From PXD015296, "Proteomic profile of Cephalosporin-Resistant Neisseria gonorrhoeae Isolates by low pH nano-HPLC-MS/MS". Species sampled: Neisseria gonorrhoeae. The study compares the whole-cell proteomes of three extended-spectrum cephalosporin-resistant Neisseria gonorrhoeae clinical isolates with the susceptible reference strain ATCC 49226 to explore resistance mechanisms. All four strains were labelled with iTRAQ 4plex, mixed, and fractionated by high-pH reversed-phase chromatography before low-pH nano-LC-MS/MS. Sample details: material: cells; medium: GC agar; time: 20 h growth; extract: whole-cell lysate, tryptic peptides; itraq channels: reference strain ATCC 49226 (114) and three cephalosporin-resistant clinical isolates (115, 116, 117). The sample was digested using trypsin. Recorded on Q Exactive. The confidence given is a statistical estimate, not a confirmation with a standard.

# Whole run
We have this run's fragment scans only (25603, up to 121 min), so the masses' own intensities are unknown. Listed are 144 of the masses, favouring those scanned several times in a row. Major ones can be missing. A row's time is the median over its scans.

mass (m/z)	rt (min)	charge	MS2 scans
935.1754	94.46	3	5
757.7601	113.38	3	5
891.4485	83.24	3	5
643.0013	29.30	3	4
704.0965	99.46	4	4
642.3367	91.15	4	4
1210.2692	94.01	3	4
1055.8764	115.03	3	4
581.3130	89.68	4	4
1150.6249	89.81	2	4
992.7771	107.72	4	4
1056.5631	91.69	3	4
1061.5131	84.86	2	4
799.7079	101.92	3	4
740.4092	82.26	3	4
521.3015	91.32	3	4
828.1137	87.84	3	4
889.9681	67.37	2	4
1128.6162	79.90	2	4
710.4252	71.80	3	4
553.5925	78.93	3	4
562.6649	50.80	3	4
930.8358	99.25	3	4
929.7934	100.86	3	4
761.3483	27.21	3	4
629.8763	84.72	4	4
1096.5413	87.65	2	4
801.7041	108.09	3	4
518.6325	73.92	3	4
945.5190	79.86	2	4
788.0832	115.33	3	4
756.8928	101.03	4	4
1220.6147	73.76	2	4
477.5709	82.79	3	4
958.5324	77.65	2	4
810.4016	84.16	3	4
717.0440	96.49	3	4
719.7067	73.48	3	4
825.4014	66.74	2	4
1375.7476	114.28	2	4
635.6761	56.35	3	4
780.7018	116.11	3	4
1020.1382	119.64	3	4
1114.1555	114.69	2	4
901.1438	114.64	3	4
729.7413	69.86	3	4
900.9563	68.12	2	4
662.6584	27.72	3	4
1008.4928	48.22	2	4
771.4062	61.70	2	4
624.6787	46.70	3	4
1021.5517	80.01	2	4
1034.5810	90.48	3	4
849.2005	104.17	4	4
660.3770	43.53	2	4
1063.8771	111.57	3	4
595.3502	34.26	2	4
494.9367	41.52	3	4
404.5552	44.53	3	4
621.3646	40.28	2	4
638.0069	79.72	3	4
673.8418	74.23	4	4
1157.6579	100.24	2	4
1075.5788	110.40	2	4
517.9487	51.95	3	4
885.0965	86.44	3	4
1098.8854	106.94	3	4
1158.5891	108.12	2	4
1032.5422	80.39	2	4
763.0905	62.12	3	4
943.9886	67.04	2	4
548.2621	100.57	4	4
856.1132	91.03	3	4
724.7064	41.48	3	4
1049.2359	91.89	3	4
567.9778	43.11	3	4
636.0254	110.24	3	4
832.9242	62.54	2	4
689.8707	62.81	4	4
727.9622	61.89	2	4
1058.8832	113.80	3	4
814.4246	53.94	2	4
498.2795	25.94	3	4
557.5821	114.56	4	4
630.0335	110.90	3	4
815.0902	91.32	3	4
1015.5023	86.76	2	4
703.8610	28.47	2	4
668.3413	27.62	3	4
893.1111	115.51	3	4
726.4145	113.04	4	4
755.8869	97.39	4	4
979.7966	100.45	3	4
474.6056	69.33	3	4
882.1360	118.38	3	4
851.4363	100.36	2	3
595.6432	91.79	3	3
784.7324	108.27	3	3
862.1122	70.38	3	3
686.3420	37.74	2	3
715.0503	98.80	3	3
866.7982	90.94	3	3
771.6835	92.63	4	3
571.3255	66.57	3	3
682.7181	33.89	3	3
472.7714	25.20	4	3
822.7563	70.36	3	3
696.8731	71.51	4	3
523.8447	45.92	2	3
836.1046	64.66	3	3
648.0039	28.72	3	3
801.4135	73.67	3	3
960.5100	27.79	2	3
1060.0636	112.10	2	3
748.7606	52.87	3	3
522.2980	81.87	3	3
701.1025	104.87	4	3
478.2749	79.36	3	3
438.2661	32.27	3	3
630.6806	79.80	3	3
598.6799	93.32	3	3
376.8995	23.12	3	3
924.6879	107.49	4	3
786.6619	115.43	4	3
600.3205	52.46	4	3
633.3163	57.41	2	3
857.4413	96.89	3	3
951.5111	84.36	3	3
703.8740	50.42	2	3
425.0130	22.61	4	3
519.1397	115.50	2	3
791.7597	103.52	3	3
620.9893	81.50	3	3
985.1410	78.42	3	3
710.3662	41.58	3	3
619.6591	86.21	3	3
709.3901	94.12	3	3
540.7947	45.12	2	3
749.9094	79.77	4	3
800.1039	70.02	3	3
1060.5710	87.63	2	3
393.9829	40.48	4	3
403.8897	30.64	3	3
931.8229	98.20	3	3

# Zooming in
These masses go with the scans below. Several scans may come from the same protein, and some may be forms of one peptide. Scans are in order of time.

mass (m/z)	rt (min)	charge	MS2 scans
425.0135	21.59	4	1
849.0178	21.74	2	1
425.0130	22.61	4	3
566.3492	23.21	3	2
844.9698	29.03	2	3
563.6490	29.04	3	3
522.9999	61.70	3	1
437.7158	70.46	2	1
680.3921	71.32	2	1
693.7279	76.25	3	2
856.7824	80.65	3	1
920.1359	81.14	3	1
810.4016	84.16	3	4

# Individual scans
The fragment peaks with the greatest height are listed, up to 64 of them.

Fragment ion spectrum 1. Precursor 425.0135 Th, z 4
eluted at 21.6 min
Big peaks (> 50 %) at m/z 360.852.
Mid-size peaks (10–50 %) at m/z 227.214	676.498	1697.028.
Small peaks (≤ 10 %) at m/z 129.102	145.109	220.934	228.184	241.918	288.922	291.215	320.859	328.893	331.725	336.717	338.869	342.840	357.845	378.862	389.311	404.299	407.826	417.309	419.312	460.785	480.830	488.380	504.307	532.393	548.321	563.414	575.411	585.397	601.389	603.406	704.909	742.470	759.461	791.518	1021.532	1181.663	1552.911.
Sequence: (itraq4)-K(itraq4)VSSSEDLK(itraq4)K(itraq4) (99%)
From: ABC transporter substrate-binding protein (NGO_1152, Q5F7L8)
What each peak is:
1697.03,p
676.50,y3
389.31,a1
291.22,y1
417.31,b1
1181.66,y8
1021.53,b7
145.11,whole tag
791.52,y4
603.41,b3
504.31,y6++
488.38,a2
759.46,b5-H2O
585.40,b3-H2O
575.41,a3
563.41,y2
336.72,b4-H2O++
460.79,y5++

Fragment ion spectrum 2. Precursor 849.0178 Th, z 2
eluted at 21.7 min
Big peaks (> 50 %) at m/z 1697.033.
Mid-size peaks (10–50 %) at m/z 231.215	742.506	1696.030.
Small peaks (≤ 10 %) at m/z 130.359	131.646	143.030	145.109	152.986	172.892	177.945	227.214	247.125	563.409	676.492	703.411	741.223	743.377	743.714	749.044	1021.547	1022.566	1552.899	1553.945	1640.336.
The same neutral mass as scan 1, at another charge and at about the same time. Recurring here: scan 1's b7, y2 and y3.
Sequence: (itraq4)-K(itraq4)VSSSEDLK(itraq4)K(itraq4) (60%)
From: ABC transporter substrate-binding protein (NGO_1152, Q5F7L8), if the peptide is right
What each peak is:
1697.03,p
1021.55,b7
676.49,y3
563.41,y2
145.11,whole tag

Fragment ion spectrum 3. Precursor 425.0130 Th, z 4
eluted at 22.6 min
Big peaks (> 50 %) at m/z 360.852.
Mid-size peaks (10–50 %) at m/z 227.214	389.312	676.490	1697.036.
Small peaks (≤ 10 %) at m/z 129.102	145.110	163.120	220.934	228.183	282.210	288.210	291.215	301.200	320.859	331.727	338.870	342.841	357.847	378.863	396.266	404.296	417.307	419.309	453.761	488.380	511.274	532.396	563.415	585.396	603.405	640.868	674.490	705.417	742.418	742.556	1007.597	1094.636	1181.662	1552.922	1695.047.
The same precursor as scan 1. The peaks in common include that scan's b1, b3, y1, y2, y3 and y8.
Sequence: (itraq4)-K(itraq4)VSSSEDLK(itraq4)K(itraq4) (99%)
From: ABC transporter substrate-binding protein (NGO_1152, Q5F7L8)
What each peak is:
1697.04,p
676.49,y3
389.31,a1
291.22,y1
417.31,b1
1094.64,y7
488.38,a2
145.11,whole tag
1007.60,y6
511.27,b7++
603.41,b3
1181.66,y8
585.40,b3-H2O
563.42,y2
396.27,y4++
640.87,y9++
282.21,y2++
453.76,b6++

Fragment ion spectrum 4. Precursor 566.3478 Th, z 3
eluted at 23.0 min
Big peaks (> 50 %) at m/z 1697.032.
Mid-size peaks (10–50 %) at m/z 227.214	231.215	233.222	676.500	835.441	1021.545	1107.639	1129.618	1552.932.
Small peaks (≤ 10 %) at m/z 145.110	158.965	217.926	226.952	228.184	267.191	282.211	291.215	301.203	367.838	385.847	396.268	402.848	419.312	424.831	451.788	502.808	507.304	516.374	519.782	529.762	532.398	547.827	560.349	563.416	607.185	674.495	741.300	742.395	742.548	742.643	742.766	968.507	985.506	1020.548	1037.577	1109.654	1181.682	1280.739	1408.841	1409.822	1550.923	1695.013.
The same neutral mass as scan 3, at another charge and at about the same time. The peaks in common include that scan's y1, y2, y2++, y3, y4++ and y8.
Sequence: (itraq4)-K(itraq4)VSSSEDLK(itraq4)K(itraq4) (99%)
From: ABC transporter substrate-binding protein (NGO_1152, Q5F7L8)
What each peak is:
1697.03,p
676.50,y3
1021.55,b7
291.22,y1
563.42,y2
396.27,y4++
1280.74,y9
145.11,whole tag
560.35,p-H2O+++
1181.68,y8
282.21,y2++
516.37,b2
451.79,y5-H2O++
547.83,y7++

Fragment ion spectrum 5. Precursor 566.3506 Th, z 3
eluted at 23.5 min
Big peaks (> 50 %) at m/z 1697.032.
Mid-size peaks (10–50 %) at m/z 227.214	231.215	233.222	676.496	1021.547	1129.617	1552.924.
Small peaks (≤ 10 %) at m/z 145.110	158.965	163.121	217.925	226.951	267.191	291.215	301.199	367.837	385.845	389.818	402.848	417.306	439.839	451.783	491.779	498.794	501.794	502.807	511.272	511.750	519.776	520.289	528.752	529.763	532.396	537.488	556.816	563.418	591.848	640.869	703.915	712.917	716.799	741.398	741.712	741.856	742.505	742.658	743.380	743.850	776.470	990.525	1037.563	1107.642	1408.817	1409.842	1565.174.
Same neutral mass as scan 1, in a different charge state, but 2 min later. Recurring here: scan 1's b1, b7, y1, y2 and y3.
Sequence: (itraq4)-K(itraq4)VSSSEDLK(itraq4)K(itraq4) (90%)
From: ABC transporter substrate-binding protein (NGO_1152, Q5F7L8)
What each peak is:
1697.03,p
676.50,y3
1021.55,b7
291.22,y1
145.11,whole tag
563.42,y2
511.27,b7++
703.92,b9++
640.87,y9++
417.31,b1
451.78,y5-H2O++

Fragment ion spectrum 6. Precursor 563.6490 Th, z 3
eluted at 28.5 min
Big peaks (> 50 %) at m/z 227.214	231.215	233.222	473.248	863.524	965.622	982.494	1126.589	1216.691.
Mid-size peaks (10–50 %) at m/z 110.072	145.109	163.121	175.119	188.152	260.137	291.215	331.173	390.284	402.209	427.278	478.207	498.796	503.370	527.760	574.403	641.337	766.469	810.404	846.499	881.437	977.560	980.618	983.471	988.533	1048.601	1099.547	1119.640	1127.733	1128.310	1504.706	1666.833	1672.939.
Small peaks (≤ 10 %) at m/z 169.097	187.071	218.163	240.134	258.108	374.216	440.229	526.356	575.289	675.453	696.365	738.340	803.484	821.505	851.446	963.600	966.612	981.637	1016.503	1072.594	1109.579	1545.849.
Sequence: (itraq4)-DAAAPAANPGK(itraq4)VYR (99%)
From: ABC transporter substrate-binding protein (NGO_1152, Q5F7L8)
What each peak is:
863.52,y6
473.25,b4
1216.69,y10
402.21,b3
260.14,b1
175.12,y1
641.34,b6
1048.60,y8
977.56,y7
145.11,whole tag
1119.64,y9
331.17,b2
766.47,y5
846.50,y6-NH3
427.28,internal-PGK(itraq4)
374.22,a3
240.13,internal-AAP

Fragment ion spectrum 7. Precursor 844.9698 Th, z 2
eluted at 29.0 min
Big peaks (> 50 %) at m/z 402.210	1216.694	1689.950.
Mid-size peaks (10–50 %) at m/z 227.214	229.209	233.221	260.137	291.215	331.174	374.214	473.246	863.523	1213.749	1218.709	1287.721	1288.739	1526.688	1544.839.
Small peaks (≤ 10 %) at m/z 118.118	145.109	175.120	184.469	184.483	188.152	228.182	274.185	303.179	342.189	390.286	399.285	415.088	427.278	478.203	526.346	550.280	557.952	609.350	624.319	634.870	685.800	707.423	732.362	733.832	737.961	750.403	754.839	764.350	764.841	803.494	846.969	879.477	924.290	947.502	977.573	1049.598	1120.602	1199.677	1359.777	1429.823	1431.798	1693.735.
Same neutral mass as scan 6, in a different charge state and at about the same time. The peaks in common include that scan's b1, b2, b3, b4, y1, y6, y7 and y10.
Sequence: (itraq4)-DAAAPAANPGK(itraq4)VYR (99%)
From: ABC transporter substrate-binding protein (NGO_1152, Q5F7L8)
What each peak is:
1216.69,y10
402.21,b3
473.25,b4
331.17,b2
863.52,y6
260.14,b1
374.21,a3
1287.72,y11
977.57,y7
1199.68,y10-NH3
145.11,whole tag
1429.82,y13
303.18,a2
526.35,internal-PGK(itraq4)V
175.12,y1
427.28,internal-PGK(itraq4)

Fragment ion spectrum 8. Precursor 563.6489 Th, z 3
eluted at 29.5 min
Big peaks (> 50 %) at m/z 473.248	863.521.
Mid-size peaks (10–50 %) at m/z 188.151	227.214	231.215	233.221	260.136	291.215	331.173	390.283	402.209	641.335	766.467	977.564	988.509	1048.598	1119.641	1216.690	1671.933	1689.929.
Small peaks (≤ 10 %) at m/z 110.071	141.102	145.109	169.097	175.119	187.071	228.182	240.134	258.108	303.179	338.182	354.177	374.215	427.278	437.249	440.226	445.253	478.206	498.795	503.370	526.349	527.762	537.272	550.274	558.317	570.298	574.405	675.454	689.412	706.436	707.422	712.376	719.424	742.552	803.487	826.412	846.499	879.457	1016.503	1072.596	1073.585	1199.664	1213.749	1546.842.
The same neutral mass as scan 7, in a different charge state. Shared peaks include scan 7's b1, b2, b3, b4, y1, y6, y7 and y10.
Sequence: (itraq4)-DAAAPAANPGK(itraq4)VYR (99%)
From: ABC transporter substrate-binding protein (NGO_1152, Q5F7L8)
What each peak is:
863.52,y6
473.25,b4
1216.69,y10
402.21,b3
260.14,b1
641.34,b6
977.56,y7
331.17,b2
1048.60,y8
766.47,y5
1119.64,y9
374.22,a3
846.50,y6-NH3
145.11,whole tag
175.12,y1
427.28,internal-PGK(itraq4)
570.30,b5
169.10,internal-AP
526.35,internal-PGK(itraq4)V
240.13,internal-AAP
1199.66,y10-NH3
303.18,a2
141.10,internal-AP-CO
826.41,b8
712.38,b7
689.41,internal-PGK(itraq4)VY
445.25,a4
437.25,y3
354.18,internal-PAAN
338.18,y2

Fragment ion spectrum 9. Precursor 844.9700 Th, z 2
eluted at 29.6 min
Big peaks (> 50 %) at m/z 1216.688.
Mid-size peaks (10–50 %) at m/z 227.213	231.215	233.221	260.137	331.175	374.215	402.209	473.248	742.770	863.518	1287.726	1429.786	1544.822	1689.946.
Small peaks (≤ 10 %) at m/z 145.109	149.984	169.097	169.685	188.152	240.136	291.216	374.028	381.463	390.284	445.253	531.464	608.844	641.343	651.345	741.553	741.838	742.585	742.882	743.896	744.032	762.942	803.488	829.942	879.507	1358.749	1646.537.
Same neutral mass as scan 6, at another charge. Shared peaks include that scan's b1, b2, b3, b4, b6, y6 and y10.
Sequence: (itraq4)-DAAAPAANPGK(itraq4)VYR (90%)
From: ABC transporter substrate-binding protein (NGO_1152, Q5F7L8)
What each peak is:
1216.69,y10
402.21,b3
473.25,b4
1287.73,y11
863.52,y6
331.18,b2
260.14,b1
374.22,a3
1429.79,y13
608.84,y10++
1358.75,y12
641.34,b6
445.25,a4
240.14,internal-AAP
145.11,whole tag
169.10,internal-AP

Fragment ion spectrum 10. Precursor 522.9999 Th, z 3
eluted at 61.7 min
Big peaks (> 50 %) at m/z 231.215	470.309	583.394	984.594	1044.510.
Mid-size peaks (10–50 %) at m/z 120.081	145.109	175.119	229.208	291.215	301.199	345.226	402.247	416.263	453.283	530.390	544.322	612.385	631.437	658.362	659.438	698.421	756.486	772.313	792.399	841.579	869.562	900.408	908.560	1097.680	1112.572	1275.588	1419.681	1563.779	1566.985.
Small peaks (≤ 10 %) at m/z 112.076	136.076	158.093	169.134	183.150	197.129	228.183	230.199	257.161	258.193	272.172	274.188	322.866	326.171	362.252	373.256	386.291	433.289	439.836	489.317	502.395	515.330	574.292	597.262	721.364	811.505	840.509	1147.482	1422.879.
Sequence: (itraq4)-LK(itraq4)EPLDLPVVR (99%)
From: Methyltransferase (E8M63_00660, A0AAQ1DUX6)
What each peak is:
984.59,b6
470.31,y4
583.39,y5
659.44,b3
631.44,a3
175.12,y1
756.49,b4
145.11,whole tag
698.42,y6
1566.99,p
908.56,y8
612.39,internal-K(itraq4)EPL
530.39,b2
1097.68,b7
453.28,y4-NH3
402.25,internal-K(itraq4)E
197.13,internal-PV
169.13,internal-PV-CO
326.17,internal-PLD
258.19,b1
158.09,y1-NH3
502.40,a2
257.16,y2-NH3
373.26,y3
811.51,y7
230.20,a1
274.19,y2
Likely also present: (itraq4)-LSAQNIAFNDVAR, 3+, precursor 521.62. Ions: b2 345.23, b3 416.26, b4 544.32, y5 574.29, b5 658.36, y6 721.36, y7 792.40

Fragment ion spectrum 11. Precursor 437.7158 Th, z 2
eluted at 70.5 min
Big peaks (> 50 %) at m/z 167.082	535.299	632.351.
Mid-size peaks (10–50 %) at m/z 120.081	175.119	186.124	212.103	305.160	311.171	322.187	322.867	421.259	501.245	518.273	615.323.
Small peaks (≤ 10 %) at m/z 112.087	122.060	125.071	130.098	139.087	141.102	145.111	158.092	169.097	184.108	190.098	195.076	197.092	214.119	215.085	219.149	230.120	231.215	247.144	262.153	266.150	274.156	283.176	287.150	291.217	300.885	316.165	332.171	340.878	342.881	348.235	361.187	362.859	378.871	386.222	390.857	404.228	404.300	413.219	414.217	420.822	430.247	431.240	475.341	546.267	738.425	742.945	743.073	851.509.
Sequence: none found

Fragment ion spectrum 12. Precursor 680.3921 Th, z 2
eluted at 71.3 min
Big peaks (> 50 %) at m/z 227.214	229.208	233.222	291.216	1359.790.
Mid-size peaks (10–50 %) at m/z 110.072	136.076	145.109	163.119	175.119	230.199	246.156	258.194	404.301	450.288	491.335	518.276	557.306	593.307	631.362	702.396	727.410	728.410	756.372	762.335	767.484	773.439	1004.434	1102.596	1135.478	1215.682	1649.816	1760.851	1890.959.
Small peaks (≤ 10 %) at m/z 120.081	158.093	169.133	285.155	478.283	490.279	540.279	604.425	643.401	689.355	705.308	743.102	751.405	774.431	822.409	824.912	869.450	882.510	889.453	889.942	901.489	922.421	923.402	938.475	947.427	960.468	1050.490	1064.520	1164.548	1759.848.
Sequence: (itraq4)-LGYDYLSLK(itraq4) (99%)
From: type I site-specific deoxyribonuclease (E8M63_02010, A0AAQ1DYV8)
What each peak is:
1359.79,p
291.22,y1
593.31,b4
145.11,whole tag
491.34,y3
404.30,y2
767.48,y5
258.19,b1
1102.60,y8
230.20,a1
756.37,b5
136.08,Y immonium
450.29,a3
938.48,b7-H2O
604.43,y4
478.28,b3
882.51,y6
869.45,b6

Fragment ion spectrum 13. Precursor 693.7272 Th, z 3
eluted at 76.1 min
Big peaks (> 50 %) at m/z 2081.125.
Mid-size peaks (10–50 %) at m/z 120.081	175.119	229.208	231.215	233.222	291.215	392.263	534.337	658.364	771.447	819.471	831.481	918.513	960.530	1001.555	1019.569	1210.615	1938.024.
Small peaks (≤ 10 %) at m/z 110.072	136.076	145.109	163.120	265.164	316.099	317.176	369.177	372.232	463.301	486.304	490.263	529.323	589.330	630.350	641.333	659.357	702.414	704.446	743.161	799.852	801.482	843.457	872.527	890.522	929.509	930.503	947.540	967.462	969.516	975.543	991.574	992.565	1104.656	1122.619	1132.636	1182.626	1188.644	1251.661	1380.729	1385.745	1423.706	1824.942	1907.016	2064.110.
Sequence: (itraq4)-RLDEIFTIQN(deam)GIAATK(itraq4) (90%)
From: Methyltransferase (E8M63_00660, A0AAQ1DUX6)
What each peak is:
1001.56,b7-H2O
291.22,y1
658.36,b4
534.34,y4
1019.57,b7
918.51,b6
392.26,y2
771.45,b5
120.08,F immonium
819.47,y7
463.30,y3
145.11,whole tag
704.45,y6
529.32,b3
930.50,y8-NH3
641.33,b4-NH3
1104.66,a8
702.41,y12-H2O++
890.52,a6
929.51,y8-H2O
490.26,internal-FTIQ
947.54,y8
991.57,a7
1132.64,b8
265.16,b3++

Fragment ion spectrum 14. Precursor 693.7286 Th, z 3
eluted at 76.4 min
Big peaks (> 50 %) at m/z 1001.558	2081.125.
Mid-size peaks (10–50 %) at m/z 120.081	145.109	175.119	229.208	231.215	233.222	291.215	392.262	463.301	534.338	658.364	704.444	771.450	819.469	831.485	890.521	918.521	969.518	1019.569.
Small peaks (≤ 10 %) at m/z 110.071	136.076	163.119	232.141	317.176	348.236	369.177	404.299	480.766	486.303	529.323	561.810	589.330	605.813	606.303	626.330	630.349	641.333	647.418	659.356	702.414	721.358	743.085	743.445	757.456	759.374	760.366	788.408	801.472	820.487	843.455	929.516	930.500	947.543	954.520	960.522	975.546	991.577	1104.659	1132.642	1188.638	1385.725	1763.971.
Same precursor as scan 13 and at about the same time. Recurring here: that scan's b8, y1, y2, y3, y4, y6, y7 and y8.
Sequence: (itraq4)-RLDEIFTIQN(deam)GIAATK(itraq4) (99%)
From: Methyltransferase (E8M63_00660, A0AAQ1DUX6)
What each peak is:
1001.56,b7-H2O
291.22,y1
771.45,b5
918.52,b6
658.36,b4
534.34,y4
1019.57,b7
392.26,y2
120.08,F immonium
463.30,y3
145.11,whole tag
704.44,y6
819.47,y7
890.52,a6
1104.66,a8
991.58,a7
529.32,b3
929.52,y8-H2O
641.33,b4-NH3
947.54,y8
930.50,y8-NH3
702.41,y12-H2O++
1132.64,b8
801.47,y7-H2O
647.42,y5

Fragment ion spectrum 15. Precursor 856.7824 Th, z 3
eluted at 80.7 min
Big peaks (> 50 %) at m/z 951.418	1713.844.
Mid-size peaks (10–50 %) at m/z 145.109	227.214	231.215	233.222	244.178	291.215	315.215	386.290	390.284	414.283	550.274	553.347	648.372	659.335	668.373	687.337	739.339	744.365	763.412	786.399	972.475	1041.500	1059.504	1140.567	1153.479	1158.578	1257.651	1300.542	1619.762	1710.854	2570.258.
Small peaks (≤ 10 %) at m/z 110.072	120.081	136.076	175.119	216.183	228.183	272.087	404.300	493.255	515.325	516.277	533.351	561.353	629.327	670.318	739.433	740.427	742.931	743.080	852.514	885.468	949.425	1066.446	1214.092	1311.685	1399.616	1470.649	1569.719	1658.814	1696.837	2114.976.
Sequence: (itraq4)-ELENGGLDSVVSDSAVIAN(deam)YVK(itraq4) (99%)
From: ABC transporter substrate-binding protein (NGO_1152, Q5F7L8)
What each peak is:
291.22,y1
687.34,b5
553.35,y3
1059.50,b9
1041.50,b9-H2O
1140.57,b10-H2O
145.11,whole tag
744.37,b6
1158.58,b10
668.37,y4
972.48,b8
390.28,y2
1257.65,b11
136.08,Y immonium
670.32,b5-NH3
516.28,b3
1311.69,y11

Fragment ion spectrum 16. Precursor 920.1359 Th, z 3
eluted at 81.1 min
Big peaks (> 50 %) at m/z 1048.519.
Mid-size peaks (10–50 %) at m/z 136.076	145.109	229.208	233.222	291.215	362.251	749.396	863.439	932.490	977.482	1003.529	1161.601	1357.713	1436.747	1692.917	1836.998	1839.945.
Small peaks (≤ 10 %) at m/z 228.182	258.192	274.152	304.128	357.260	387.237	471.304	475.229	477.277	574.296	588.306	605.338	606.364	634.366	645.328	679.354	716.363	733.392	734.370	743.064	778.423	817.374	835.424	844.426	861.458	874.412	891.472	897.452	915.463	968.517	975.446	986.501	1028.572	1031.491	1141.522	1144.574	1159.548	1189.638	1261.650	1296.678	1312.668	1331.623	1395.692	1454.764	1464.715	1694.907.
Sequence: unidentified

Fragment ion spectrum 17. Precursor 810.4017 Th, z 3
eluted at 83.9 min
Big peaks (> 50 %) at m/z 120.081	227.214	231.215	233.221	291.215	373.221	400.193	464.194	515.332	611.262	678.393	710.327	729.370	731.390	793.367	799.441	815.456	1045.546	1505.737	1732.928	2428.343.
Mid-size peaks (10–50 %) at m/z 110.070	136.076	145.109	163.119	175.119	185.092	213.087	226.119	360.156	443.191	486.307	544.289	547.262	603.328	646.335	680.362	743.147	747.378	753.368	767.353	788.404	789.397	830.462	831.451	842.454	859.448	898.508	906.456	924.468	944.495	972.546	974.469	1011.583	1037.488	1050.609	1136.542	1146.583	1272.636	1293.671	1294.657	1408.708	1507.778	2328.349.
Sequence: (itraq4)-GM(ox)DFVTLPDFTTEHYGIAVR (99%)
From: ABC transporter substrate-binding protein (NGO_1152, Q5F7L8)
What each peak is:
793.37,b6-H2O
1505.74,y13
678.39,y6
815.46,y7
611.26,b4
710.33,b5
464.19,b3
120.08,F immonium
1045.55,y9
515.33,y5
400.19,b3-CH4SO
1146.58,y10
547.26,b4-CH4SO
213.09,internal-PD
175.12,y1
145.11,whole tag
110.07,H immonium
944.50,y8
646.34,b5-CH4SO
1293.67,y11
924.47,b7
753.37,y13++
136.08,Y immonium
906.46,b7-H2O
1136.54,b9
185.09,internal-PD-CO
360.16,internal-PDF
747.38,b6-CH4SO

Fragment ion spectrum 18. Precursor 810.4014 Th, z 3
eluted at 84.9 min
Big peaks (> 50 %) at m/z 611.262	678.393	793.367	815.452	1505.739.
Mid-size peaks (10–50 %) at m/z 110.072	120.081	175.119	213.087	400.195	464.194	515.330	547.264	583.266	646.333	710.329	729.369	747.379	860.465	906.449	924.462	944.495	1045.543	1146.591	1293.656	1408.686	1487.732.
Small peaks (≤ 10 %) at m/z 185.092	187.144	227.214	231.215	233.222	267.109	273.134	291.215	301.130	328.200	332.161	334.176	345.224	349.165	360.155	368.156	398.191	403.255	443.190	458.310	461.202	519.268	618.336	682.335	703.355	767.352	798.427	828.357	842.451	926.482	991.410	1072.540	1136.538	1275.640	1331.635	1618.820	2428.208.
The same precursor as scan 17. The peaks in common include that scan's y5, y6, y7, y8, y9, y10, y11 and y13.
Sequence: (itraq4)-GM(ox)DFVTLPDFTTEHYGIAVR (99%)
From: ABC transporter substrate-binding protein (NGO_1152, Q5F7L8)
What each peak is:
1505.74,y13
815.45,y7
793.37,b6-H2O
611.26,b4
678.39,y6
464.19,b3
1045.54,y9
400.20,b3-CH4SO
710.33,b5
1146.59,y10
1293.66,y11
515.33,y5
944.50,y8
547.26,b4-CH4SO
213.09,internal-PD
646.33,b5-CH4SO
906.45,b7-H2O
120.08,F immonium
1408.69,y12
110.07,H immonium
175.12,y1
583.27,a4
924.46,b7
747.38,b6-CH4SO
1487.73,y13-H2O
860.47,b7-CH4SO
360.16,internal-PDF
682.34,a5
345.22,y3
185.09,internal-PD-CO
1618.82,y14
926.48,y8-H2O
798.43,y7-NH3
301.13,internal-HY
1136.54,b9
461.20,internal-PDFT
273.13,internal-HY-CO
1072.54,b9-CH4SO
1275.64,y11-H2O
349.17,b2
458.31,y4
328.20,y3-NH3
267.11,internal-EH
368.16,internal-TEH
334.18,internal-YGI

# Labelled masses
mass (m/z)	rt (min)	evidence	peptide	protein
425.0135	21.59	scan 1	(itraq4)-K(itraq4)VSSSEDLK(itraq4)K(itraq4)	ABC transporter substrate-binding protein (Q5F7L8)
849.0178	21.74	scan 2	(itraq4)-K(itraq4)VSSSEDLK(itraq4)K(itraq4) (uncertain)	ABC transporter substrate-binding protein (Q5F7L8), if the peptide is right
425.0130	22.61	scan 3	(itraq4)-K(itraq4)VSSSEDLK(itraq4)K(itraq4)	ABC transporter substrate-binding protein (Q5F7L8)
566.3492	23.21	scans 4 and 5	(itraq4)-K(itraq4)VSSSEDLK(itraq4)K(itraq4)	ABC transporter substrate-binding protein (Q5F7L8)
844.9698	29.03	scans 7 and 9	(itraq4)-DAAAPAANPGK(itraq4)VYR	ABC transporter substrate-binding protein (Q5F7L8)
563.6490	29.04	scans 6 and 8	(itraq4)-DAAAPAANPGK(itraq4)VYR	ABC transporter substrate-binding protein (Q5F7L8)
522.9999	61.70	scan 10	(itraq4)-LK(itraq4)EPLDLPVVR	Methyltransferase (A0AAQ1DUX6)
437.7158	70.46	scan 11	unknown	-
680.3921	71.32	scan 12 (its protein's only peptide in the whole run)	(itraq4)-LGYDYLSLK(itraq4)	type I site-specific deoxyribonuclease (A0AAQ1DYV8) (rests on one peptide)
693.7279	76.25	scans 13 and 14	(itraq4)-RLDEIFTIQN(deam)GIAATK(itraq4)	Methyltransferase (A0AAQ1DUX6)
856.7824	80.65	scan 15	(itraq4)-ELENGGLDSVVSDSAVIAN(deam)YVK(itraq4)	ABC transporter substrate-binding protein (Q5F7L8)
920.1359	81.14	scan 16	unknown	-
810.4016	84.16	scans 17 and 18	(itraq4)-GM(ox)DFVTLPDFTTEHYGIAVR	ABC transporter substrate-binding protein (Q5F7L8)

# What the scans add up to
- Scans 1, 3, 4, 5, 6, 7, 8, 9, 15, 17 and 18: 4 peptides of ABC transporter substrate-binding protein (NGO_1152, Q5F7L8). These scans cover residues 27-40, 134-143, 182-203 and 209-228 of its 268 residues. Scan 2 may belong here too.
- Scans 10, 13 and 14: 2 peptides of Methyltransferase (E8M63_00660, A0AAQ1DUX6). These scans cover residues 152-162 and 166-181 of its 322 residues.